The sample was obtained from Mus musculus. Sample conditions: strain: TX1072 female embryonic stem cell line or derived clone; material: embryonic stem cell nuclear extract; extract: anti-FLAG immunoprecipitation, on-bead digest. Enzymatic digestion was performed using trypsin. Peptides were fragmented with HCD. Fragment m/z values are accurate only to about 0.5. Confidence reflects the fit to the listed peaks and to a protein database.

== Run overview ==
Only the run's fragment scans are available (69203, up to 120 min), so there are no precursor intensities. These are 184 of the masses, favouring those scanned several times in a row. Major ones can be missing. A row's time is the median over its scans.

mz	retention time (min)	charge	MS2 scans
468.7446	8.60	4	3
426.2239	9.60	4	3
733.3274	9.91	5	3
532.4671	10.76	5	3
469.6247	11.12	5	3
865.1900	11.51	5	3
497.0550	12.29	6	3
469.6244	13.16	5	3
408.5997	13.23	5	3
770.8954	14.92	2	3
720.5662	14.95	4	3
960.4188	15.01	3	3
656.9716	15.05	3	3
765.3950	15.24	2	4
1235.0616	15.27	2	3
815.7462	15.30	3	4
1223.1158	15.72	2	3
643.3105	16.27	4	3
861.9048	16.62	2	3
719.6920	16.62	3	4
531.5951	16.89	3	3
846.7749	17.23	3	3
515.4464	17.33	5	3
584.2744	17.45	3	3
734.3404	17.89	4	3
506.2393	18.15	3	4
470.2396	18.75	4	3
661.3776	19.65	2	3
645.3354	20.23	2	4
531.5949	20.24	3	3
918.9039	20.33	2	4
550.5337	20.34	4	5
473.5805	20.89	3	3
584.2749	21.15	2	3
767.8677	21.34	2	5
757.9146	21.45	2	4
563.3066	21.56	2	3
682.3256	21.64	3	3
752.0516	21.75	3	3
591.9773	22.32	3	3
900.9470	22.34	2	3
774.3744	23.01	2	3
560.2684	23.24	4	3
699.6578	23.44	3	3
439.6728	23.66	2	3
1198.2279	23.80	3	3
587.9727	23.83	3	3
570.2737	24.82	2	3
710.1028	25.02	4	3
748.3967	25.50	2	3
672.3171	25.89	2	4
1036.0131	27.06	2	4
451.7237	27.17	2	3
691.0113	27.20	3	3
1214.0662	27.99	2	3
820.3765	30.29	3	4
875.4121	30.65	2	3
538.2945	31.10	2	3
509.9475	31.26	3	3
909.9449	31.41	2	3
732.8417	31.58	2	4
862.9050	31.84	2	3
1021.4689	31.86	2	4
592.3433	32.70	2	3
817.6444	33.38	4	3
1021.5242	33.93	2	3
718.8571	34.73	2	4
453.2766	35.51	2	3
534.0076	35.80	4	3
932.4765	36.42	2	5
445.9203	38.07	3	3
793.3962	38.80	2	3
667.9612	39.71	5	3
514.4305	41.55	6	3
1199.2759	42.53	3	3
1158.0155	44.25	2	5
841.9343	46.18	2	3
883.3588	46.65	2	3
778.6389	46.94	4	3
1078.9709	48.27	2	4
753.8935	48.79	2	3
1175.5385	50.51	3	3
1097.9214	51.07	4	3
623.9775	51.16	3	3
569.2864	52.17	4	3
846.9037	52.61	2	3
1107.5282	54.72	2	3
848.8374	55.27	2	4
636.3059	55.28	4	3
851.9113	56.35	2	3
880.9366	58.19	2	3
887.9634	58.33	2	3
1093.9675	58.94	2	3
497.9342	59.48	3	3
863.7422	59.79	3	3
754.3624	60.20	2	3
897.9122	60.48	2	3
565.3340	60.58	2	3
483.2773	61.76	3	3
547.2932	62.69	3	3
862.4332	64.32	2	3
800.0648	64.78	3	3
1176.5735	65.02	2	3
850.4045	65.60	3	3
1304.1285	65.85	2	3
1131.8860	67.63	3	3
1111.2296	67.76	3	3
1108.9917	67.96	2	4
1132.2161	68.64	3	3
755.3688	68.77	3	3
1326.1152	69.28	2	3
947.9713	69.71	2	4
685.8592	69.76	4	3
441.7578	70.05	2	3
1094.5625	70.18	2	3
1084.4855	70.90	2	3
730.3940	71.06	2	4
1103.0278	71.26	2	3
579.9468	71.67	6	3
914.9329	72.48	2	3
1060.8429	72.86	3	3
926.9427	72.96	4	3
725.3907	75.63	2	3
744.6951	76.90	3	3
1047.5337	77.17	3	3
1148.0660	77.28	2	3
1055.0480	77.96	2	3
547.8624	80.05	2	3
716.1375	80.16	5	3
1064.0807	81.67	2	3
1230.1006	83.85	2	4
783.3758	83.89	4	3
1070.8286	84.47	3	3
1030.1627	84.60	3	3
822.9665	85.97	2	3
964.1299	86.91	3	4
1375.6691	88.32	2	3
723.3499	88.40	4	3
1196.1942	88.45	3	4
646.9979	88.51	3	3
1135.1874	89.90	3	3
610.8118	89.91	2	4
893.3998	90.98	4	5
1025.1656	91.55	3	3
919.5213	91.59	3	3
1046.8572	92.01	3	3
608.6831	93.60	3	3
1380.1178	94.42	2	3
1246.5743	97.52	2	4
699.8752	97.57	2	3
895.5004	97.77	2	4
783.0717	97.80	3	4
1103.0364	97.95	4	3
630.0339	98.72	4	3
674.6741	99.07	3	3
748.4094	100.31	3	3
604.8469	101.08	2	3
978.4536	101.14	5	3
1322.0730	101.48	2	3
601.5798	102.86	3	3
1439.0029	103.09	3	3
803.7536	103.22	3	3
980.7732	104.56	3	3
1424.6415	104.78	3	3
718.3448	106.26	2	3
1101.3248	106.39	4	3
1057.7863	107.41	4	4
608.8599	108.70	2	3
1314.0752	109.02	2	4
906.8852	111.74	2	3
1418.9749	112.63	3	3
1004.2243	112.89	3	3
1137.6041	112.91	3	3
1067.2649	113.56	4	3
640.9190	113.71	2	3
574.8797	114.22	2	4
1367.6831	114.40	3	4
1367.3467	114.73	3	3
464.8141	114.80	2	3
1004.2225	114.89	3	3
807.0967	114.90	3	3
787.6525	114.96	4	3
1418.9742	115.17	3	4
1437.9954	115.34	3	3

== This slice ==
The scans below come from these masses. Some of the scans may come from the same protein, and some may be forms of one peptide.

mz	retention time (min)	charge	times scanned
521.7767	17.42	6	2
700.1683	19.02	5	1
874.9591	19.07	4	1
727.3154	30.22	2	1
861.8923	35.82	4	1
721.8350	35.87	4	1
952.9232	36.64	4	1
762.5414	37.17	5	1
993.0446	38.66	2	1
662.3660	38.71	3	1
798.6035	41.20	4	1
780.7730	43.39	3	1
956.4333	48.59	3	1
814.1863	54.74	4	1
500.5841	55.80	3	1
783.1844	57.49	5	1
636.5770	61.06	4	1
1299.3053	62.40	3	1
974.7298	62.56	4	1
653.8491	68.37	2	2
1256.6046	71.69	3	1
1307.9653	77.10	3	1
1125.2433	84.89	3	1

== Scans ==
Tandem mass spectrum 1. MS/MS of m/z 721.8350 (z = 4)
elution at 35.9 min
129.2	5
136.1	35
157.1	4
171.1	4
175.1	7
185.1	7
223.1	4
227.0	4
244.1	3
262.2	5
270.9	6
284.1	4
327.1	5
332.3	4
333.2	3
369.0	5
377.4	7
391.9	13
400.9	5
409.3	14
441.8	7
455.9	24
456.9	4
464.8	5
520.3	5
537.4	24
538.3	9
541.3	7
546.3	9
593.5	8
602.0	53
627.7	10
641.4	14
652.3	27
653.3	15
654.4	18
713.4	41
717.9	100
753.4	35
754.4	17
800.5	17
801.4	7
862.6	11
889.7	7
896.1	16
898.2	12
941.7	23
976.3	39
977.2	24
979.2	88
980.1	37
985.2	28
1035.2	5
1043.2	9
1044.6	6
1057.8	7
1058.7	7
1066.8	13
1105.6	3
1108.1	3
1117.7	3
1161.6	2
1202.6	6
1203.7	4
Proposed peptides:
1) QASRDLEQPSYRYEASSYTDQFSR | very strong, 99%
Protein: a variant or close relative of Tight junction protein 1 (Tjp1, P39447)
Labelled peaks: 136.1 -> immonium Y | 157.1 -> y1-H2O | 175.1 -> y1 | 244.1 -> y2-H2O | 262.2 -> y2 | 377.4 -> y6++ | 391.9 -> b7-H2O++ | 400.9 -> b7++ | 409.3 -> y3 | 455.9 -> b8-H2O++ | 464.8 -> b8++ | 520.3 -> y4-NH3 | 537.4 -> y4 | 538.3 -> y4 13C | 541.3 -> b5-NH3 | 652.3 -> y5 | 653.3 -> y5 13C | 654.4 -> b6-NH3 | 753.4 -> y6 | 754.4 -> y6 13C | 800.5 -> b7 | 801.4 -> b7 13C | 862.6 -> b14++ | 896.1 -> y22+++ | 898.2 -> b15++ | 941.7 -> b16++ | 976.3 -> b17-H2O++ | 979.2 -> y16++ | 985.2 -> b17++ | 1043.2 -> y17++ | 1066.8 -> b18++ | 1161.6 -> y10

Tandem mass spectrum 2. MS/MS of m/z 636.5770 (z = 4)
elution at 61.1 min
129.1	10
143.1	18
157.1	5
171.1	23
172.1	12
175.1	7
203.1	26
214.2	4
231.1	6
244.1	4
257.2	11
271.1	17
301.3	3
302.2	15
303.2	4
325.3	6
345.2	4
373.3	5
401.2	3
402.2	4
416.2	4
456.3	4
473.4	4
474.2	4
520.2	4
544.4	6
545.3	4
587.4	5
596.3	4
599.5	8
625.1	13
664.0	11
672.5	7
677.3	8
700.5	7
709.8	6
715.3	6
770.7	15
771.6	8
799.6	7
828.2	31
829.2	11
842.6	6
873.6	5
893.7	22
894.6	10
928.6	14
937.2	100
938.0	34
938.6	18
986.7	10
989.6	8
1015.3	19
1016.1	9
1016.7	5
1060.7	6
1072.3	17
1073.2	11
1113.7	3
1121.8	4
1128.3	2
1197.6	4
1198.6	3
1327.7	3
Proposed peptides:
1) VAMVNGVSMDNVEHAFAVQQLRK | very strong, 99%
Protein: Tight junction protein 1 (Tjp1, P39447)
Labelled peaks: 129.1 -> y1-H2O | 143.1 -> a2 | 171.1 -> b2 | 302.2 -> b3 | 373.3 -> a4 | 401.2 -> b4 | 416.2 -> y3 | 544.4 -> y4 | 599.5 -> y10++ | 625.1 -> y16+++ | 664.0 -> y11++ | 672.5 -> y5 | 770.7 -> y13++ | 828.2 -> y14++ | 842.6 -> y7 | 893.7 -> y15++ | 937.2 -> y16++ | 986.7 -> y17++ | 989.6 -> y8 | 1015.3 -> y18++ | 1060.7 -> y9 | 1072.3 -> y19++ | 1197.6 -> y10 | 1198.6 -> y10 13C

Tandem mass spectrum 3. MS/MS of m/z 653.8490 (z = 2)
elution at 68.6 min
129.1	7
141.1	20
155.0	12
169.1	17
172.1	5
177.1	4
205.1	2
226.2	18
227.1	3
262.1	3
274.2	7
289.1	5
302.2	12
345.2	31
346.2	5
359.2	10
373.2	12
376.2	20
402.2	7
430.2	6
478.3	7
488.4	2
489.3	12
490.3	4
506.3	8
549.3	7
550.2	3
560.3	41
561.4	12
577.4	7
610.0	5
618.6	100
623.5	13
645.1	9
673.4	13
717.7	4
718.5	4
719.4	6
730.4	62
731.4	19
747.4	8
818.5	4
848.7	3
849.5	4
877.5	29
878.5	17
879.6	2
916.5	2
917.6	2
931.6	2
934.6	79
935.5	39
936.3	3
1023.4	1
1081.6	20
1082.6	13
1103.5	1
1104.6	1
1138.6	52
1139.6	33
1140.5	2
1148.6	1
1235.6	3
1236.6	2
Proposed peptides:
1) APGFGFGIAISGGR | very strong, 99%
Protein: Tight junction protein 1 (Tjp1, P39447)
Labelled peaks: 141.1 -> a2 | 169.1 -> b2 | 226.2 -> b3 | 289.1 -> y3 | 345.2 -> a4 | 359.2 -> y4-NH3 | 373.2 -> b4 | 376.2 -> y4 | 402.2 -> a5 | 430.2 -> b5 | 489.3 -> y5 | 490.3 -> y5 13C | 549.3 -> a6 | 560.3 -> y6 | 561.4 -> y6 13C | 577.4 -> b6 | 618.6 -> y13++ | 645.1 -> prec-H2O++ | 673.4 -> y7 | 719.4 -> a8 | 730.4 -> y8 | 731.4 -> y8 13C | 747.4 -> b8 | 818.5 -> b9 | 877.5 -> y9 | 878.5 -> y9 13C | 916.5 -> y10-H2O | 931.6 -> b10 | 934.6 -> y10 | 935.5 -> y10 13C | 1081.6 -> y11 | 1082.6 -> y11 13C | 1138.6 -> y12 | 1139.6 -> y12 13C | 1235.6 -> y13 | 1236.6 -> y13 13C

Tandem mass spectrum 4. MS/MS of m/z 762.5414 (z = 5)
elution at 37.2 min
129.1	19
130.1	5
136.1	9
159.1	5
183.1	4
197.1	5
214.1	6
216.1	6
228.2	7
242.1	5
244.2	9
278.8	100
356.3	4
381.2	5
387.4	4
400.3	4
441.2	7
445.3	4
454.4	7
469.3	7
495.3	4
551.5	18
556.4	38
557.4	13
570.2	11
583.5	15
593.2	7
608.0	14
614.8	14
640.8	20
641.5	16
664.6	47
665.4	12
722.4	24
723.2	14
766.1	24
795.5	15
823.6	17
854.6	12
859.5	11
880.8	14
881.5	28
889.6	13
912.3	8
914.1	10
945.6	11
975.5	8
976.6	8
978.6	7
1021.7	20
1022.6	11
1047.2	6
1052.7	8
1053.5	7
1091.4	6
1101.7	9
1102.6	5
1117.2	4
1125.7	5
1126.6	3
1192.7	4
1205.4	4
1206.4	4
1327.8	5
Proposed peptides:
1) KVQIPVSHPDPEPVS(ph)DNEDDSYDEEVHDPRAGR | strong, 90%
Protein: Tight junction protein 1 (Tjp1, P39447)
Labelled peaks: 136.1 -> immonium Y | 214.1 -> y2-H2O | 228.2 -> b2 | 278.8 -> y5++ | 356.3 -> b3 | 454.4 -> y8++ | 469.3 -> b4 | 551.5 -> b10++ | 556.4 -> y5 | 557.4 -> y5 13C | 570.2 -> b16-H3PO4+++ | 583.5 -> y10++ | 640.8 -> y11++ or b17+++ | 664.6 -> b12++ | 722.4 -> y12++ or b19+++ | 766.1 -> y13++ | 823.6 -> y14++ | 854.6 -> b16-H3PO4++ | 880.8 -> y15++ | 889.6 -> b8 | 945.6 -> y16++ | 1052.7 -> b28-H3PO4+++ | 1091.4 -> b20-H3PO4++ | 1101.7 -> b10 | 1102.6 -> b10 13C | 1192.7 -> y21-H3PO4++ | 1327.8 -> b12

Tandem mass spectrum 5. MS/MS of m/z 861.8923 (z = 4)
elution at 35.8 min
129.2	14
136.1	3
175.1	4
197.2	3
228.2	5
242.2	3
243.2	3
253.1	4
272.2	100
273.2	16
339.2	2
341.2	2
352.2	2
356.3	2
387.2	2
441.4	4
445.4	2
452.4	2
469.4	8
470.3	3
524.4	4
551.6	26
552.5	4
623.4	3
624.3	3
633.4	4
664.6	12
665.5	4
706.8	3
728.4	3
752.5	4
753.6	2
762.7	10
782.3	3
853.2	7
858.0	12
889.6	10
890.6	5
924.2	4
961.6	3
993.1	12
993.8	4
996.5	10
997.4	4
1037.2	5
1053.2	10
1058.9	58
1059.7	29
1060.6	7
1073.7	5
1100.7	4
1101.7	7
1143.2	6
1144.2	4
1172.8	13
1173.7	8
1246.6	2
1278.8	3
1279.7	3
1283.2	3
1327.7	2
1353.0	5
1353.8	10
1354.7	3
Relative to scan 4, this peptide measures about 364.13 Da lighter. The peaks in common include scan 4's b2, b3, b4, b8, b10, b10++, b12 and b12++.
Proposed peptides:
1) KVQIPVSHPDPEPVSDNEDDSYDEEVHDPR | very strong, 99%
Protein: Tight junction protein 1 (Tjp1, P39447)
Labelled peaks: 136.1 -> immonium Y | 175.1 -> y1 | 228.2 -> b2 | 272.2 -> y2 | 339.2 -> b3-NH3 | 356.3 -> b3 | 387.2 -> y3 | 445.4 -> b8++ | 452.4 -> b4-NH3 | 469.4 -> b4 | 470.3 -> b4 13C | 524.4 -> y4 | 551.6 -> b10++ | 623.4 -> y5 | 664.6 -> b12++ | 762.7 -> b14++ | 889.6 -> b8 | 890.6 -> b8 13C | 961.6 -> y16++ | 993.1 -> y26+++ | 996.5 -> y8 | 997.4 -> y8 13C | 1058.9 -> b28+++ | 1073.7 -> a10 | 1101.7 -> b10 | 1172.8 -> y20++ | 1246.6 -> y10 | 1327.7 -> b12

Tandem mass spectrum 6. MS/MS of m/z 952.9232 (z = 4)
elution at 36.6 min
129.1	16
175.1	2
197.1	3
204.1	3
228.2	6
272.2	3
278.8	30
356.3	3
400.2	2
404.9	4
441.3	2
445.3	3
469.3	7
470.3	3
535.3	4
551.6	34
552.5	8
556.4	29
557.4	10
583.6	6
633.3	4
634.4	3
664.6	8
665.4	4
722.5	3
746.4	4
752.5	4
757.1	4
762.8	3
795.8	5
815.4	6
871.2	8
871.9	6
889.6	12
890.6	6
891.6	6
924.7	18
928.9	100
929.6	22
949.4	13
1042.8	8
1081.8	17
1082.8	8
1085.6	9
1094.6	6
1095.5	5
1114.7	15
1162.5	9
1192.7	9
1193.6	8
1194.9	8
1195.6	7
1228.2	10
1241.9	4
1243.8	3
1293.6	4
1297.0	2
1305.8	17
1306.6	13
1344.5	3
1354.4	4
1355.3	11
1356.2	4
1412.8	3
Same neutral mass as scan 4, at another charge. A modification may sit on another residue here, which would move the fragments between the two sites. Shared peaks include scan 4's b2, b3, b4, b8, b10++, b12++, y5 and y5++.
Proposed peptides:
1) KVQIPVSHPDPEPVSDNEDDS(ph)YDEEVHDPRAGR | strong, 90%
Protein: Tight junction protein 1 (Tjp1, P39447)
Labelled peaks: 175.1 -> y1 | 228.2 -> b2 | 278.8 -> y5++ | 356.3 -> b3 | 404.9 -> y7++ | 469.3 -> b4 | 470.3 -> b4 13C | 551.6 -> b10++ | 556.4 -> y5 | 557.4 -> y5 13C | 664.6 -> b12++ | 722.5 -> y12++ | 752.5 -> b7 | 871.9 -> y15-H3PO4++ | 889.6 -> b8 | 890.6 -> b8 13C | 1081.8 -> y28+++ or y29-H3PO4+++ | 1094.6 -> y19-H3PO4++ | 1192.7 -> y21-H3PO4++ or y20++ | 1305.8 -> y23-H3PO4++ or y22++

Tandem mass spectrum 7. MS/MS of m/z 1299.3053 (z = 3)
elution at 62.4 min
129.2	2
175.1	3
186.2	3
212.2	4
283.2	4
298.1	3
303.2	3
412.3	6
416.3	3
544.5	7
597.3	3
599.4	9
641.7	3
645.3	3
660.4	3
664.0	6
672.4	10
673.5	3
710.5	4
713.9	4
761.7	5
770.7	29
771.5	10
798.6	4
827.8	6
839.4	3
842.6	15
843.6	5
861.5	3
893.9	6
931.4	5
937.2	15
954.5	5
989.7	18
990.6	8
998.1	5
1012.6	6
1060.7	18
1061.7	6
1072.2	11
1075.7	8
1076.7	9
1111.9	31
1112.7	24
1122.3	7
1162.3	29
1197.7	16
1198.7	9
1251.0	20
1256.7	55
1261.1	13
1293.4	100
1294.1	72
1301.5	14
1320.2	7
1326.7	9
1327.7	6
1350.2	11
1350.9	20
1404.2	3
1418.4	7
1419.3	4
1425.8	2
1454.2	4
Proposed peptides:
1) GGPAEGQLQENDRVAMVNGVSMDNVEHAFAVQQLRK via the M+1 peak | weak, 60%
2) GGPAEGQLQENDRVAMVN(deam)GVSMDNVEHAFAVQQLRK | very weak, 10%
3) GGPAEGQLQ(deam)ENDRVAMVNGVSMDNVEHAFAVQQLRK | very weak, 10%
Protein: Tight junction protein 1 (Tjp1, P39447), if the peptide is right
Labelled peaks for the leading candidate: 129.2 -> y1-H2O | 212.2 -> b3 | 283.2 -> b4 | 303.2 -> y2 | 412.3 -> b5 | 416.3 -> y3 | 544.5 -> y4 | 597.3 -> b7 | 599.4 -> y10++ | 664.0 -> y11++ | 672.4 -> y5 | 673.5 -> y5 13C | 710.5 -> b8 | 770.7 -> y13++ | 771.5 -> y6 | 842.6 -> y7 | 843.6 -> y7 13C | 937.2 -> y16++ | 989.7 -> y8 | 990.6 -> y8 13C | 1060.7 -> y9 | 1061.7 -> y9 13C | 1072.2 -> y19++ | 1162.3 -> y31+++ | 1197.7 -> y10 | 1198.7 -> y10 13C | 1261.1 -> y34+++ | 1326.7 -> y11 | 1327.7 -> y11 13C | 1350.2 -> y24++ | 1418.4 -> b27++ | 1425.8 -> y12

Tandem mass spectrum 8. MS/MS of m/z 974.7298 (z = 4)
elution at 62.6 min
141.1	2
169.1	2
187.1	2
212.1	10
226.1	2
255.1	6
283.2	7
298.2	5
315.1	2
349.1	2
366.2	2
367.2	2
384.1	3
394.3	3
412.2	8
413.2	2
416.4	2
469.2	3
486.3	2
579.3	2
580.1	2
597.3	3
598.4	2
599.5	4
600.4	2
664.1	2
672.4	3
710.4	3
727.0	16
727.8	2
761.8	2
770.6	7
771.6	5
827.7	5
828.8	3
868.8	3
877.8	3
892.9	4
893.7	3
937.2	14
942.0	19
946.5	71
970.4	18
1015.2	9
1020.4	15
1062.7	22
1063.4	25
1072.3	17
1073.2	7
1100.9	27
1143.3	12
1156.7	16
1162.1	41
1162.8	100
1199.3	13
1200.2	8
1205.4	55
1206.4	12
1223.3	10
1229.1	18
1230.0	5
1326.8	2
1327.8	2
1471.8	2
Proposed peptides:
1) GGPAEGQLQENDRVAMVNGVSMDNVEHAFAVQQLRK via the M+1 peak | moderate, 70%
2) GGPAEGQLQENDRVAMVN(deam)GVSMDNVEHAFAVQQLRK | very weak, 15%
Protein: Tight junction protein 1 (Tjp1, P39447)
Labelled peaks for the leading candidate: 212.1 -> b3 | 255.1 -> a4 | 283.2 -> b4 | 384.1 -> a5 | 394.3 -> b5-H2O | 412.2 -> b5 | 413.2 -> b5 13C | 469.2 -> b6 | 579.3 -> b7-H2O | 597.3 -> b7 | 599.5 -> y10++ | 672.4 -> y5 | 710.4 -> b8 | 770.6 -> y13++ | 937.2 -> y16++ | 970.4 -> prec-H2O++++ | 1015.2 -> y18++ | 1062.7 -> y28+++ | 1063.4 -> b11-H2O or y19-H2O++ | 1072.3 -> y19++ | 1143.3 -> y30+++ | 1162.1 -> y31+++ | 1199.3 -> y32-H2O+++ or y32-NH3+++ | 1326.8 -> y11

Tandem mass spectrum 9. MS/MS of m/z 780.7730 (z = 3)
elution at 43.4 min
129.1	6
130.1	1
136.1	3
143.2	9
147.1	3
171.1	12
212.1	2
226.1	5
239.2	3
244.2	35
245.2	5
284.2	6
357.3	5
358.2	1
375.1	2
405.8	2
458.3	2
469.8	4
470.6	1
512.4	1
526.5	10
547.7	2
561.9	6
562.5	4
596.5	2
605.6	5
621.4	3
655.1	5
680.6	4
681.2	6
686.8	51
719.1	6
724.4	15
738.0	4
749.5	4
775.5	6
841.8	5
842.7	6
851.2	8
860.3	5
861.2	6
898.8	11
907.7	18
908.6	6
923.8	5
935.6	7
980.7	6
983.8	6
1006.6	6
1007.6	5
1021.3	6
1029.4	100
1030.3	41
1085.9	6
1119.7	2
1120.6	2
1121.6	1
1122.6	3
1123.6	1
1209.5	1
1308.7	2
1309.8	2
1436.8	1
Proposed peptides:
1) GIIPNKNRAEQLASVQYTLPK | very strong, 99%
Protein: Tight junction protein 1 (Tjp1, P39447)
Labelled peaks: 129.1 -> y1-H2O | 136.1 -> immonium Y | 143.2 -> a2 | 147.1 -> y1 | 171.1 -> b2 | 226.1 -> y2-H2O | 244.2 -> y2 | 284.2 -> b3 | 357.3 -> y3 | 358.2 -> y3 13C | 458.3 -> y4 | 621.4 -> y5 | 686.8 -> y18+++ | 724.4 -> y13++ or y19+++ | 738.0 -> b14-H2O++ | 749.5 -> y6 | 923.8 -> y16++ | 935.6 -> y8 | 980.7 -> y17++ | 983.8 -> b18-H2O++ | 1006.6 -> y9 | 1029.4 -> y18++ | 1085.9 -> y19++ | 1119.7 -> y10 | 1120.6 -> y10 13C

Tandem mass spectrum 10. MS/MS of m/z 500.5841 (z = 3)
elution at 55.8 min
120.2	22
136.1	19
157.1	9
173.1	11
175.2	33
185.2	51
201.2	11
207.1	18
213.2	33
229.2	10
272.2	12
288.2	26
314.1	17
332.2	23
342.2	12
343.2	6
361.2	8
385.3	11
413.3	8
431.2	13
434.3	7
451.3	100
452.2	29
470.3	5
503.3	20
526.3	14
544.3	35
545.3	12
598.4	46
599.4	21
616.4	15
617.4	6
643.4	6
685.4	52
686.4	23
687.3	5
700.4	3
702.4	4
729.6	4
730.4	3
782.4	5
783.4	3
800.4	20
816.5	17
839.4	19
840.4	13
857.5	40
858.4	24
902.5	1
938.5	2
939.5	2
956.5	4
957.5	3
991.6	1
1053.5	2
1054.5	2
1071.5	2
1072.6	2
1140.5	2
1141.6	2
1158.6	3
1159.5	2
Proposed peptides:
1) IVESDVGDSFYIR | very strong, 99%
Protein: Tight junction protein 1 (Tjp1, P39447)
Labelled peaks: 120.2 -> immonium F | 136.1 -> immonium Y | 157.1 -> y1-H2O | 175.2 -> y1 | 185.2 -> a2 | 213.2 -> b2 | 288.2 -> y2 | 342.2 -> b3 | 434.3 -> y3-NH3 | 451.3 -> y3 | 452.2 -> y3 13C | 526.3 -> b5-H2O | 544.3 -> b5 | 545.3 -> b5 13C | 598.4 -> y4 | 599.4 -> y4 13C | 643.4 -> b6 | 685.4 -> y5 | 686.4 -> y5 13C | 700.4 -> b7 | 782.4 -> y6-H2O | 800.4 -> y6 | 839.4 -> y7-H2O | 840.4 -> y7-H2O 13C | 857.5 -> y7 | 858.4 -> y7 13C | 902.5 -> b9 | 938.5 -> y8-H2O | 956.5 -> y8 | 957.5 -> y8 13C | 1071.5 -> y9 | 1072.6 -> y9 13C | 1140.5 -> y10-H2O | 1141.6 -> y10-NH3 | 1158.6 -> y10 | 1159.5 -> y10 13C

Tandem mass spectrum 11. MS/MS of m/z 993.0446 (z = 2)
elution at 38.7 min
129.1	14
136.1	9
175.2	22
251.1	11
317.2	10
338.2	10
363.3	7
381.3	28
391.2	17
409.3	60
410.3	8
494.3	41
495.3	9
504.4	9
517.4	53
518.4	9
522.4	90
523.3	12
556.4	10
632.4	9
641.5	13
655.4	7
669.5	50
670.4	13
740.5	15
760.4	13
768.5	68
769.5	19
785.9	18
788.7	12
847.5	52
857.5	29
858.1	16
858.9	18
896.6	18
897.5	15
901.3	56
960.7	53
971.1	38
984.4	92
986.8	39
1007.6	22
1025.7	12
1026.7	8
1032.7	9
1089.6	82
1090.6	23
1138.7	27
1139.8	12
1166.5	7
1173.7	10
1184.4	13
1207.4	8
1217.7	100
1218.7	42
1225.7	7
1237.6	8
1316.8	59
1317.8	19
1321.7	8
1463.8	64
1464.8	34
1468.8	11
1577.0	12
Proposed peptides:
1) LASHIFVKEISQDSLAAR | very strong, 99%
Protein: Tight junction protein 1 (Tjp1, P39447)
Labelled peaks: 175.2 -> y1 | 317.2 -> y3 | 381.3 -> a4 | 391.2 -> b4-H2O | 409.3 -> b4 | 410.3 -> b4 13C | 494.3 -> a5 | 504.4 -> b5-H2O | 517.4 -> y5 | 518.4 -> y5 13C | 522.4 -> b5 | 523.3 -> b5 13C | 632.4 -> y6 | 641.5 -> a6 | 669.5 -> b6 | 670.4 -> b6 13C | 740.5 -> a7 | 760.4 -> y7 | 768.5 -> b7 | 769.5 -> b7 13C | 847.5 -> y8 | 857.5 -> y15++ | 896.6 -> b8 | 901.3 -> y16++ | 960.7 -> y9 | 984.4 -> prec-H2O++ | 1007.6 -> b9-H2O | 1025.7 -> b9 | 1026.7 -> b9 13C | 1089.6 -> y10 | 1090.6 -> y10 13C | 1138.7 -> b10 | 1139.8 -> b10 13C | 1217.7 -> y11 | 1218.7 -> y11 13C | 1225.7 -> b11 | 1316.8 -> y12 | 1317.8 -> y12 13C | 1463.8 -> y13 | 1464.8 -> y13 13C | 1468.8 -> b13 | 1577.0 -> y14

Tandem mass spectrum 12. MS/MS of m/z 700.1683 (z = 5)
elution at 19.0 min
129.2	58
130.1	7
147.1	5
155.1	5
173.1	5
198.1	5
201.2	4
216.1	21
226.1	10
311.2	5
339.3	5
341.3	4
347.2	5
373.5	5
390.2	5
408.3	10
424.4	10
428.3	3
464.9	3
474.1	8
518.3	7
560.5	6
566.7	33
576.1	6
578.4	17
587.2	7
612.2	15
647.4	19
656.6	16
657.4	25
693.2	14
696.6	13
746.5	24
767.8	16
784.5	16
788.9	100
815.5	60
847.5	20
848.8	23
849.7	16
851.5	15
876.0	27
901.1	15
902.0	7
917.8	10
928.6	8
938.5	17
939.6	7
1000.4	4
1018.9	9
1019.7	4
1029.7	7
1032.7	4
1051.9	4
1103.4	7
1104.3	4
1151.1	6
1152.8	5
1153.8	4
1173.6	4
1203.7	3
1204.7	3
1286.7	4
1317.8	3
Proposed peptides:
1) MSKPGAISTPVKHVDDHPPKAVEEVTVEKNEK | very strong, 99%
Protein: Tight junction protein 1 (Tjp1, P39447)
Labelled peaks: 129.2 -> y1-H2O | 147.1 -> y1 | 201.2 -> b2-H2O | 347.2 -> b3 | 390.2 -> y3 | 424.4 -> y7++ | 518.3 -> y4 | 612.2 -> y16+++ | 647.4 -> y5 | 657.4 -> a7 | 696.6 -> prec-H2O^5 | 746.5 -> y6 | 767.8 -> y20+++ | 847.5 -> y7 | 851.5 -> b24+++ | 876.0 -> y23+++ | 901.1 -> b17++ | 917.8 -> y16++ | 928.6 -> y8-H2O | 938.5 -> y25+++ | 1018.9 -> y28+++ | 1032.7 -> y18++ | 1286.7 -> y11-NH3 | 1317.8 -> b13-NH3

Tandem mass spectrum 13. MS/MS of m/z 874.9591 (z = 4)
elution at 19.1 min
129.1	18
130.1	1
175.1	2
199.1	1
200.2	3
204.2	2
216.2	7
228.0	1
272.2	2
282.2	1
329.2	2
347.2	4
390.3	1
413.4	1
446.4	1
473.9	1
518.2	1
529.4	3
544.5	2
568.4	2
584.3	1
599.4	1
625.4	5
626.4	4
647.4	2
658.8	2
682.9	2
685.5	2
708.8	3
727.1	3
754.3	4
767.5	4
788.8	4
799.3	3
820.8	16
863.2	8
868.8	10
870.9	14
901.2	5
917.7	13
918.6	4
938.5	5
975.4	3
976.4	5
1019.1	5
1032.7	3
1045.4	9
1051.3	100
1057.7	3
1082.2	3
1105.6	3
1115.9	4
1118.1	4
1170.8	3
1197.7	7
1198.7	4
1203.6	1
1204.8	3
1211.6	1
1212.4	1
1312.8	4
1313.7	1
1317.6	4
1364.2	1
The same neutral mass as scan 12, at another charge and at about the same time. The peaks in common include scan 12's b3, b17++, y5, y16++, y18++ and y20+++.
Proposed peptides:
1) MSKPGAISTPVKHVDDHPPKAVEEVTVEKNEK | very strong, 99%
Protein: Tight junction protein 1 (Tjp1, P39447)
Labelled peaks: 129.1 -> y1-H2O | 347.2 -> b3 | 647.4 -> y5 | 685.5 -> b7 | 754.3 -> b8-H2O | 767.5 -> y20+++ | 901.2 -> b17++ | 917.7 -> y16++ | 1032.7 -> y18++ | 1045.4 -> y29-NH3+++ or y29-H2O+++ | 1051.3 -> y29+++ | 1082.2 -> y19++ | 1197.7 -> b12 | 1198.7 -> b12 13C | 1312.8 -> y23++ | 1317.6 -> b13-NH3

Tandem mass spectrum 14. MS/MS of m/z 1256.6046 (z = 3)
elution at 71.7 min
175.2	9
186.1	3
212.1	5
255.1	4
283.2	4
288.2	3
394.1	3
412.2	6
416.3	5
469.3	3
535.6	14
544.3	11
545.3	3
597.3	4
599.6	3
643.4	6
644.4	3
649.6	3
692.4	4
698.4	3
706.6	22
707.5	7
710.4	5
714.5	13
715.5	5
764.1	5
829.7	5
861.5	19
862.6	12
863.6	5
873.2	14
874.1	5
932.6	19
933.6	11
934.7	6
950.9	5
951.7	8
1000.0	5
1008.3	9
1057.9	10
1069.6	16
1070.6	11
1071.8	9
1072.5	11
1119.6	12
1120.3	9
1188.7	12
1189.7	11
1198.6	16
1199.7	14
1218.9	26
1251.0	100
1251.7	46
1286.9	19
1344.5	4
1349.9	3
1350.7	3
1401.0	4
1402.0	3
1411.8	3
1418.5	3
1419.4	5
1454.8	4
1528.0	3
Proposed peptides:
1) GGPAEGQLQENDRVAMVN(deam)GVSMDNVEHAFAVQQLR | moderate, 70%
2) GGPAEGQLQENDR(cit)VAMVNGVSMDNVEHAFAVQQLR | very weak, 10%
The fragments leave the site open.
Protein: Tight junction protein 1 (Tjp1, P39447), if the peptide is right
Labelled peaks for the leading candidate: 175.2 -> y1 | 212.1 -> b3 | 283.2 -> b4 | 288.2 -> y2 | 394.1 -> b5-H2O | 412.2 -> b5 | 416.3 -> y3 | 469.3 -> b6 | 535.6 -> y9++ | 544.3 -> y4 | 545.3 -> y4 13C | 597.3 -> b7 | 643.4 -> y5 | 644.4 -> y5 13C | 649.6 -> y11++ | 692.4 -> b8-H2O | 706.6 -> y12++ | 710.4 -> b8 | 714.5 -> y6 | 715.5 -> y6 13C | 764.1 -> y13++ | 829.7 -> y14++ | 861.5 -> y7 | 862.6 -> y7 13C | 873.2 -> y15++ | 932.6 -> y8 | 933.6 -> y8 13C | 950.9 -> y17++ | 1008.3 -> y18++ | 1057.9 -> y19++ or y28+++ | 1069.6 -> y9 | 1070.6 -> y9 13C | 1119.6 -> y30+++ | 1198.6 -> y10 | 1199.7 -> y10 13C | 1218.9 -> y33+++ | 1251.0 -> prec-H2O+++ | 1286.9 -> y23++ | 1344.5 -> y24++ | 1411.8 -> y12 | 1528.0 -> b29++

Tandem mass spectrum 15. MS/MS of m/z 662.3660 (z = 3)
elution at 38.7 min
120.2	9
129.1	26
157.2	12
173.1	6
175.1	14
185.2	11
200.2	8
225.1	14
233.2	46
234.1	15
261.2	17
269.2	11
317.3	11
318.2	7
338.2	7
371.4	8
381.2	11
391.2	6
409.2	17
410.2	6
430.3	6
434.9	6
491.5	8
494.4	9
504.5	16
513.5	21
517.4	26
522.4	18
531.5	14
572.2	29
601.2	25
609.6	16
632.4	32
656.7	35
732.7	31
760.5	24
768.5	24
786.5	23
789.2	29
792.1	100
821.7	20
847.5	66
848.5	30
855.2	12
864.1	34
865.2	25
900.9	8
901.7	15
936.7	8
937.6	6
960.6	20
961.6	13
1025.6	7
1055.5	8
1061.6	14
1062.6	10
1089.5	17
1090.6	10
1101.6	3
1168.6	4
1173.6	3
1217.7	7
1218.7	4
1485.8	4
Same neutral mass as scan 11, at another charge and at about the same time. Shared peaks include that scan's y5, y6, y7, y8, y9, y10, y11 and y16++.
Proposed peptides:
1) LASHIFVKEISQDSLAAR | very strong, 99%
Protein: Tight junction protein 1 (Tjp1, P39447)
Labelled peaks: 120.2 -> immonium F | 157.2 -> a2 or y1-H2O | 175.1 -> y1 | 185.2 -> b2 | 317.3 -> y3 | 391.2 -> b4-H2O | 409.2 -> b4 | 410.2 -> b4 13C | 430.3 -> y4 | 494.4 -> a5 | 504.5 -> b9-H2O++ or b5-H2O | 513.5 -> b9++ | 517.4 -> y5 | 522.4 -> b5 | 572.2 -> y15+++ | 609.6 -> y11++ | 632.4 -> y6 | 656.7 -> prec-H2O+++ | 732.7 -> y13++ | 760.5 -> y7 | 768.5 -> b7 | 789.2 -> y14++ | 847.5 -> y8 | 848.5 -> y8 13C | 900.9 -> y16++ | 936.7 -> y17++ | 960.6 -> y9 | 961.6 -> y9 13C | 1025.6 -> b9 | 1089.5 -> y10 | 1090.6 -> y10 13C | 1217.7 -> y11 | 1218.7 -> y11 13C

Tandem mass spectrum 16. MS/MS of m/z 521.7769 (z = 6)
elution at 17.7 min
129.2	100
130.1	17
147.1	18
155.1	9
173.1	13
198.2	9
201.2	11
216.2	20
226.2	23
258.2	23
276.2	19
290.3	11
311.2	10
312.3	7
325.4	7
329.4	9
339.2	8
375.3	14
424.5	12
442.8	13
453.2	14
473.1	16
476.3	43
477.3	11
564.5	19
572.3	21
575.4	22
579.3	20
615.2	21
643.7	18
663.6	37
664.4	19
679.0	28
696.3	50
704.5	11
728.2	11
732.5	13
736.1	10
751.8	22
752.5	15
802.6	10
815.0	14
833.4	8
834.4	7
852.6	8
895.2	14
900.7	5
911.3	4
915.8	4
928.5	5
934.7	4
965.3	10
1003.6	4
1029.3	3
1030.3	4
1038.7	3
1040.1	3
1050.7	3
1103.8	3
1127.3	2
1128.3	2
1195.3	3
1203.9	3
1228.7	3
Relative to scan 12, this peptide measures about 371.19 Da lighter. The peaks in common include scan 12's y1. Shifted by that mass, divided by the ion's charge: scan 12's y5 to 276.2 (y2 here), y6 to 375.3 (y3 here), y7 to 476.3 (y4 here), y20+++ to 643.7 (y17+++ here), y23+++ to 751.8 (y20+++ here).
Proposed peptides:
1) MSKPGAISTPVKHVDDHPPKAVEEVTVEK | very strong, 99%
Protein: Tight junction protein 1 (Tjp1, P39447)
Labelled peaks: 129.2 -> y1-H2O | 147.1 -> y1 | 201.2 -> b2-H2O | 258.2 -> y2-H2O | 276.2 -> y2 | 375.3 -> y3 | 476.3 -> y4 | 477.3 -> y4 13C | 572.3 -> b6 | 575.4 -> y5 | 615.2 -> y11++ | 643.7 -> y17+++ | 663.6 -> y12++ | 704.5 -> y6 | 751.8 -> y20+++ | 833.4 -> y7 | 895.2 -> y25+++ | 965.3 -> y17++ | 1003.6 -> y9 | 1029.3 -> y18++ | 1127.3 -> y20++ | 1228.7 -> y11

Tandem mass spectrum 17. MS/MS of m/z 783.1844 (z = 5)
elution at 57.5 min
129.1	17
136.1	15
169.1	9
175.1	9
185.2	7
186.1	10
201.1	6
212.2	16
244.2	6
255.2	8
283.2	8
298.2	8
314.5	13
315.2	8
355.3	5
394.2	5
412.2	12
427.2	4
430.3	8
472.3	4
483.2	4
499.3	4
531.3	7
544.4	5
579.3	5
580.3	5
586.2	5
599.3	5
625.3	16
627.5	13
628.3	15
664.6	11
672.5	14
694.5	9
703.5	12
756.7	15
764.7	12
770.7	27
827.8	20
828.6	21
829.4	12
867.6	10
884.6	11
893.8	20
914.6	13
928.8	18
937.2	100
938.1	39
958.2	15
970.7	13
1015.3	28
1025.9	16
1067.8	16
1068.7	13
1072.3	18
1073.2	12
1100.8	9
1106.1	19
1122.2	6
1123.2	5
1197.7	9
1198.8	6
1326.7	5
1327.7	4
Proposed peptides:
1) GGPAEGQLQENDRVAM(ox)VNGVSMDNVEHAFAVQQLRK via the M+1 peak | weak, 45%
2) GGPAEGQLQENDRVAM(ox)VN(deam)GVSMDNVEHAFAVQQLRK | very weak, 35%
3) GGPAEGQLQENDRVAM(ox)VNGVSMDN(deam)VEHAFAVQQLRK | very weak, 5%
Deamidation and a 13C precursor both add about 1 Da.
Protein: Tight junction protein 1 (Tjp1, P39447)
Labelled peaks for the leading candidate: 129.1 -> y1-H2O | 212.2 -> b3 | 255.2 -> a4 | 283.2 -> b4 | 394.2 -> b5-H2O | 412.2 -> b5 | 544.4 -> y4 | 579.3 -> b7-H2O | 599.3 -> y10++ | 672.5 -> y5 | 770.7 -> y13++ | 893.8 -> y15++ | 937.2 -> y16++ | 970.7 -> b19++ | 1015.3 -> y18++ | 1072.3 -> y19++ | 1197.7 -> y10 | 1198.8 -> y10 13C | 1326.7 -> y11 | 1327.7 -> y11 13C

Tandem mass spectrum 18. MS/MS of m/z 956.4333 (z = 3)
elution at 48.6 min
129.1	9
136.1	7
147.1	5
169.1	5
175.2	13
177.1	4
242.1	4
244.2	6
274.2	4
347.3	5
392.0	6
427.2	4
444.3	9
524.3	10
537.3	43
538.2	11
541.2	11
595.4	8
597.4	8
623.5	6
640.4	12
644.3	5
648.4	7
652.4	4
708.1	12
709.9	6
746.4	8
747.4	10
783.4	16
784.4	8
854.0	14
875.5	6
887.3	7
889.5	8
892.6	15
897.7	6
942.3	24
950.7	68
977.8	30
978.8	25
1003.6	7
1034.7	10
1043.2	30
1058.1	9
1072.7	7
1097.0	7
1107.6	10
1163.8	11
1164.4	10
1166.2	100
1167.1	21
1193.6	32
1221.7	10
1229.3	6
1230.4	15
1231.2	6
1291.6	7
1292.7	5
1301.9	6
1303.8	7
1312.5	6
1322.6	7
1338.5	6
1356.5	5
Relative to scan 1, the neutral mass is about 17.03 Da lighter. Recurring here: scan 1's y1, y4, y5 and y17++. Moved by the same mass, divided by the ion's charge: that scan's b7 to 783.4, b14++ to 854.0, b15++ to 889.5, b18++ to 1058.1.
Proposed peptides:
1) (pyro)-QASRDLEQPSYRYEASSYTDQFSR | very strong, 99%
Protein: a variant or close relative of Tight junction protein 1 (Tjp1, P39447)
Labelled peaks: 136.1 -> immonium Y | 175.2 -> y1 | 242.1 -> a3 | 244.2 -> y2-H2O | 524.3 -> b5-NH3 | 537.3 -> y4 | 538.2 -> y4 13C | 541.2 -> b5 | 652.4 -> y5 | 708.1 -> b12++ | 783.4 -> b7 | 784.4 -> b7 13C | 854.0 -> b14++ | 889.5 -> b15++ | 950.7 -> prec-H2O+++ | 1003.6 -> y8 | 1043.2 -> y17++ | 1058.1 -> b18++ | 1107.6 -> y18++ | 1164.4 -> y19++ | 1166.2 -> b20++ | 1230.4 -> b21++ | 1303.8 -> b22++

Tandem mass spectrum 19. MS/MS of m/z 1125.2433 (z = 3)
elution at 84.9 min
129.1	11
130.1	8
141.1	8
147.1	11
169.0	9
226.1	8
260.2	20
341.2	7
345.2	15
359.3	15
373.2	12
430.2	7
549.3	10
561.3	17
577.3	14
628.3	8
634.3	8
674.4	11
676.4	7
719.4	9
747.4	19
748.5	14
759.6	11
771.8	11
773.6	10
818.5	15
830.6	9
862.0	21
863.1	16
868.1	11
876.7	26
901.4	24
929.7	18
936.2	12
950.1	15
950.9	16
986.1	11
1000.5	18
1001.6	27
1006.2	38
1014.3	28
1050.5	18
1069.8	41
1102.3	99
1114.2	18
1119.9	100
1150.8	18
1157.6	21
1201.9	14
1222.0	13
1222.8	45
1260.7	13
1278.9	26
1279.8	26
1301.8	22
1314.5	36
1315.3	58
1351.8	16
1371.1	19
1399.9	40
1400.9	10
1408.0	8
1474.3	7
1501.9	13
Relative to scan 3, the neutral mass is about 2067.02 Da heavier. Shared peaks include that scan's b2, b3, b4, b5, b6, b8 and b9.
Proposed peptides:
1) APGFGFGIAISGGRDNPHFQSGETSIVISDVLK | very strong, 99%
Protein: Tight junction protein 1 (Tjp1, P39447)
Labelled peaks: 129.1 -> y1-H2O | 141.1 -> a2 | 147.1 -> y1 | 169.0 -> b2 | 226.1 -> b3 | 260.2 -> y2 | 341.2 -> y3-H2O | 345.2 -> a4 | 359.3 -> y3 | 373.2 -> b4 | 430.2 -> b5 | 549.3 -> a6 | 561.3 -> y5 | 577.3 -> b6 | 634.3 -> b7 | 674.4 -> y6 | 676.4 -> b20+++ | 719.4 -> a8 | 747.4 -> b8 | 759.6 -> b16++ | 773.6 -> y7 | 818.5 -> b9 | 876.7 -> b18++ or y25+++ | 950.1 -> b19++ | 986.1 -> y18++ | 1001.6 -> y29+++ or b11-NH3 | 1006.2 -> b30+++ | 1014.3 -> b20++ | 1050.5 -> y30+++ | 1150.8 -> b23++ | 1222.0 -> y23++ | 1260.7 -> y12 | 1278.9 -> y24++ | 1314.5 -> y25++ | 1371.1 -> y26++

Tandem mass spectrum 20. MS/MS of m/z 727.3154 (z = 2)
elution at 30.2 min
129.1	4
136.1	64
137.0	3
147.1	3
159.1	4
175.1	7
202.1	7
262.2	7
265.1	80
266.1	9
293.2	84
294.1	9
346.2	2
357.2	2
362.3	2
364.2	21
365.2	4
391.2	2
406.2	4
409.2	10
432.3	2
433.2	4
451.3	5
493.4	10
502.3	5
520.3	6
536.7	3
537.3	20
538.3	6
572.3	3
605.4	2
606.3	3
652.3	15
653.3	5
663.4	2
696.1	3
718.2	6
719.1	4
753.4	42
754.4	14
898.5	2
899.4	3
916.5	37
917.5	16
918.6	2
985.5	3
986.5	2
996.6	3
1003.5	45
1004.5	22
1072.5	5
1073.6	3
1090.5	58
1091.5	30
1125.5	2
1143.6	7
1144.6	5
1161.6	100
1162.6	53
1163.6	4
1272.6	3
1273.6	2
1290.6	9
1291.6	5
Against scan 1, the neutral mass is about 1430.69 Da lighter. The peaks in common include that scan's y1, y2, y3, y4, y5, y6 and y10.
Proposed peptides:
1) YEASSYTDQFSR | very strong, 99%
Protein: a variant or close relative of Tight junction protein 1 (Tjp1, P39447)
Labelled peaks: 175.1 -> y1 | 262.2 -> y2 | 265.1 -> a2 | 293.2 -> b2 | 346.2 -> b3-H2O | 364.2 -> b3 | 365.2 -> b3 13C | 391.2 -> y3-H2O | 409.2 -> y3 | 433.2 -> b4-H2O | 451.3 -> b4 | 493.4 -> y8-H2O++ | 502.3 -> y8++ | 537.3 -> y4 | 538.3 -> b5 | 652.3 -> y5 | 653.3 -> y5 13C | 753.4 -> y6 | 754.4 -> y6 13C | 898.5 -> y7-H2O | 916.5 -> y7 | 985.5 -> y8-H2O | 1003.5 -> y8 | 1004.5 -> y8 13C | 1072.5 -> y9-H2O | 1090.5 -> y9 | 1091.5 -> y9 13C | 1143.6 -> y10-H2O | 1161.6 -> y10 | 1162.6 -> y10 13C | 1272.6 -> y11-H2O | 1290.6 -> y11 | 1291.6 -> y11 13C

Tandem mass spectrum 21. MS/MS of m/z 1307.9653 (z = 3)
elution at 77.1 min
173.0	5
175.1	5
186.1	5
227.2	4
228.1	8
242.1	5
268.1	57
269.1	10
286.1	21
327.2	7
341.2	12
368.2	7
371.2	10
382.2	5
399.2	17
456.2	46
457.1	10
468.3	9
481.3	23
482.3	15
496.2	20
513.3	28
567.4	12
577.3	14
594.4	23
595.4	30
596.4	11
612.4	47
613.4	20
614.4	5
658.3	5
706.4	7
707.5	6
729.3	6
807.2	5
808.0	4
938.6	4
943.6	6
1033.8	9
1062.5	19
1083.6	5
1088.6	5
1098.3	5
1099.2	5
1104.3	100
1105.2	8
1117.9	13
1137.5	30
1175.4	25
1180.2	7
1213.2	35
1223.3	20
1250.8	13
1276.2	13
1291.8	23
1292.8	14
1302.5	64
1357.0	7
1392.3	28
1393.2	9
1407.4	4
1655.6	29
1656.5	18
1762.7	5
Proposed peptides:
1) ATLLNVPDLSDSIHSAN(deam)ASERDDISEIQSLASDHSGR | very weak, 15%
2) ATLLNVPDLSDSIHSANASERDDISEIQ(deam)SLASDHSGR | very weak, 10%
3) ATLLNVPDLSDSIHSANASERDDISEIQSLASDHSGR via the M+1 peak | very weak, 5%
4) ATLLNVPDLSDSIHSANASER(cit)DDISEIQSLASDHSGR | very weak, 5%
Protein: Tight junction protein 1 (Tjp1, P39447), if the peptide is right
Labelled peaks for the leading candidate: 173.0 -> b2 | 175.1 -> y1 | 268.1 -> b3-H2O | 286.1 -> b3 or y5++ | 371.2 -> a4 | 382.2 -> b4-NH3 | 399.2 -> b4 | 456.2 -> y4 | 457.1 -> y4 13C | 496.2 -> b5-NH3 | 513.3 -> b5 | 594.4 -> b6-H2O | 595.4 -> b6-NH3 | 596.4 -> b6-NH3 13C | 612.4 -> b6 | 613.4 -> b6 13C | 658.3 -> y6 | 729.3 -> y7 | 943.6 -> y17++ | 1033.8 -> y29+++ | 1104.3 -> y31+++ | 1117.9 -> b32+++ | 1137.5 -> y32+++ | 1175.4 -> y33+++ | 1180.2 -> y22++ | 1213.2 -> y34+++ | 1223.3 -> y23++ | 1250.8 -> y35+++ | 1392.3 -> y26++ | 1655.6 -> y31++

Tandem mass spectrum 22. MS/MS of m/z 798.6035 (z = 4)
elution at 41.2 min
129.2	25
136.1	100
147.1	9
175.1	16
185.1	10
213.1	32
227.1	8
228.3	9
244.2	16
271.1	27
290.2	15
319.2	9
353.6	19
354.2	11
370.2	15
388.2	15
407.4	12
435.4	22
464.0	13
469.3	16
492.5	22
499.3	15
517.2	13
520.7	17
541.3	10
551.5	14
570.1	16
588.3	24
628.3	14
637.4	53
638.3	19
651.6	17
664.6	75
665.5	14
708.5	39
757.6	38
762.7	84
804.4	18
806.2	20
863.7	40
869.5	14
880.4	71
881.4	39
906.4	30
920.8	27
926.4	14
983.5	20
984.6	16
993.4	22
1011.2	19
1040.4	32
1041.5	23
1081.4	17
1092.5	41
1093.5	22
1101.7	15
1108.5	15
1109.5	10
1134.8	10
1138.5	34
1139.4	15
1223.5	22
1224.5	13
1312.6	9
Against scan 5, the neutral mass is about 253.16 Da lighter. Recurring here: that scan's b2, b4, b10, b10++, b12++ and b14++. Moved by the same mass: scan 5's y4 to 271.1 (y2 here), y5 to 370.2 (y3 here), y10 to 993.4 (y8 here).
Proposed peptides:
1) KVQIPVSHPDPEPVSDNEDDSYDEEVHD | very strong, 99%
Protein: Tight junction protein 1 (Tjp1, P39447)
Labelled peaks: 136.1 -> immonium Y | 228.3 -> b2 | 271.1 -> y2 | 370.2 -> y3 | 469.3 -> b4 | 499.3 -> y4 | 551.5 -> b10++ | 628.3 -> y5 | 664.6 -> b12++ | 762.7 -> b14++ | 806.2 -> b15++ | 863.7 -> b16++ | 906.4 -> y7 | 920.8 -> b17++ | 993.4 -> y8 | 1101.7 -> b10 | 1108.5 -> y9 | 1109.5 -> y9 13C | 1223.5 -> y10 | 1224.5 -> y10 13C

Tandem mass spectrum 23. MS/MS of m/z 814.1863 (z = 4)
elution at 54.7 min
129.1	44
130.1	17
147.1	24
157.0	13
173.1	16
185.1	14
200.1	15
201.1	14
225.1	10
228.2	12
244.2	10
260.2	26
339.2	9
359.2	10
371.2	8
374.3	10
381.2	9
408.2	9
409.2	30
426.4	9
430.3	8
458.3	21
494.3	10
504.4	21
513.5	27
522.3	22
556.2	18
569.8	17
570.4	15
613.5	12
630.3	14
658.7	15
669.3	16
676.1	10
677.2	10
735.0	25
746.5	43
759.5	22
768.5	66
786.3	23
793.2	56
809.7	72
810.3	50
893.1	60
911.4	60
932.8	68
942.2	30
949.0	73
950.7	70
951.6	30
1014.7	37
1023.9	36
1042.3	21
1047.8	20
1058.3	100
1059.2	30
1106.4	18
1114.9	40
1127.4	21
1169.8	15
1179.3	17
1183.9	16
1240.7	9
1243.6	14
Proposed peptides:
1) LASHIFVKEISQDSLAARDGNIQEGDVVLK via the M+1 peak | strong, 85%
Protein: Tight junction protein 1 (Tjp1, P39447)
Labelled peaks: 129.1 -> y1-H2O | 147.1 -> y1 | 185.1 -> b2 | 244.2 -> a3 | 260.2 -> y2 | 359.2 -> y3 | 371.2 -> y7-H2O++ | 381.2 -> a4 | 409.2 -> b4 | 458.3 -> y4 | 494.3 -> a5 | 513.5 -> b9++ | 522.3 -> b5 | 613.5 -> b11++ or y6-NH3 | 630.3 -> y6 | 669.3 -> b6 | 735.0 -> b13++ | 759.5 -> y7 | 768.5 -> b7 | 793.2 -> y15++ | 809.7 -> prec-H2O++++ | 893.1 -> y17++ | 911.4 -> y25+++ | 932.8 -> b26+++ | 949.0 -> y26+++ | 950.7 -> y18++ | 1014.7 -> y19++ | 1023.9 -> y28+++ | 1058.3 -> y20++ | 1114.9 -> y21++ | 1127.4 -> b21++ | 1179.3 -> y22++ | 1183.9 -> b22++ | 1243.6 -> y23++

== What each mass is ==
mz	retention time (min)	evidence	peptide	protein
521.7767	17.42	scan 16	MSKPGAISTPVKHVDDHPPKAVEEVTVEK	Tjp1
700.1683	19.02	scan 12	MSKPGAISTPVKHVDDHPPKAVEEVTVEKNEK	Tjp1
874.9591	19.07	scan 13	MSKPGAISTPVKHVDDHPPKAVEEVTVEKNEK	Tjp1
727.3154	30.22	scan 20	YEASSYTDQFSR	a variant or close relative of Tjp1
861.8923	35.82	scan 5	KVQIPVSHPDPEPVSDNEDDSYDEEVHDPR	Tjp1
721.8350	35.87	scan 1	QASRDLEQPSYRYEASSYTDQFSR	a variant or close relative of Tjp1
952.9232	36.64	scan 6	KVQIPVSHPDPEPVSDNEDDS(ph)YDEEVHDPRAGR	Tjp1
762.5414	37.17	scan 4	KVQIPVSHPDPEPVS(ph)DNEDDSYDEEVHDPRAGR	Tjp1
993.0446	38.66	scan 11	LASHIFVKEISQDSLAAR	Tjp1
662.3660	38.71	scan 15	LASHIFVKEISQDSLAAR	Tjp1
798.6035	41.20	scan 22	KVQIPVSHPDPEPVSDNEDDSYDEEVHD	Tjp1
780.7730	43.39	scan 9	GIIPNKNRAEQLASVQYTLPK	Tjp1
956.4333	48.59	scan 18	(pyro)-QASRDLEQPSYRYEASSYTDQFSR	a variant or close relative of Tjp1
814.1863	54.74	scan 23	LASHIFVKEISQDSLAARDGNIQEGDVVLK via the M+1 peak	Tjp1
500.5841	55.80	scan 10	IVESDVGDSFYIR	Tjp1
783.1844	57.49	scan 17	GGPAEGQLQENDRVAM(ox)VNGVSMDNVEHAFAVQQLRK via the M+1 peak (uncertain)	Tjp1
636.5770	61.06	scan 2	VAMVNGVSMDNVEHAFAVQQLRK	Tjp1
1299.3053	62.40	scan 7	GGPAEGQLQENDRVAMVNGVSMDNVEHAFAVQQLRK via the M+1 peak (uncertain)	Tjp1, if the peptide is right
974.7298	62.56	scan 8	GGPAEGQLQENDRVAMVNGVSMDNVEHAFAVQQLRK via the M+1 peak (modification uncertain)	Tjp1
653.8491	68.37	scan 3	APGFGFGIAISGGR	Tjp1
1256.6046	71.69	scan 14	GGPAEGQLQENDRVAMVN(deam)GVSMDNVEHAFAVQQLR (uncertain)	Tjp1, if the peptide is right
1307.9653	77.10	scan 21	ATLLNVPDLSDSIHSAN(deam)ASERDDISEIQSLASDHSGR (only a guess)	Tjp1, if the peptide is right
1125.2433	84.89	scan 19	APGFGFGIAISGGRDNPHFQSGETSIVISDVLK	Tjp1

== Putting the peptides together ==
- Scans 1, 2, 3, 4, 5, 6, 8, 9, 10, 11, 12, 13, 15, 16, 17, 18, 19, 20, 22 and 23: 15 peptides of Tight junction protein 1 (Tjp1, P39447) or of its close relatives. Scans 7, 14 and 21 may belong here too.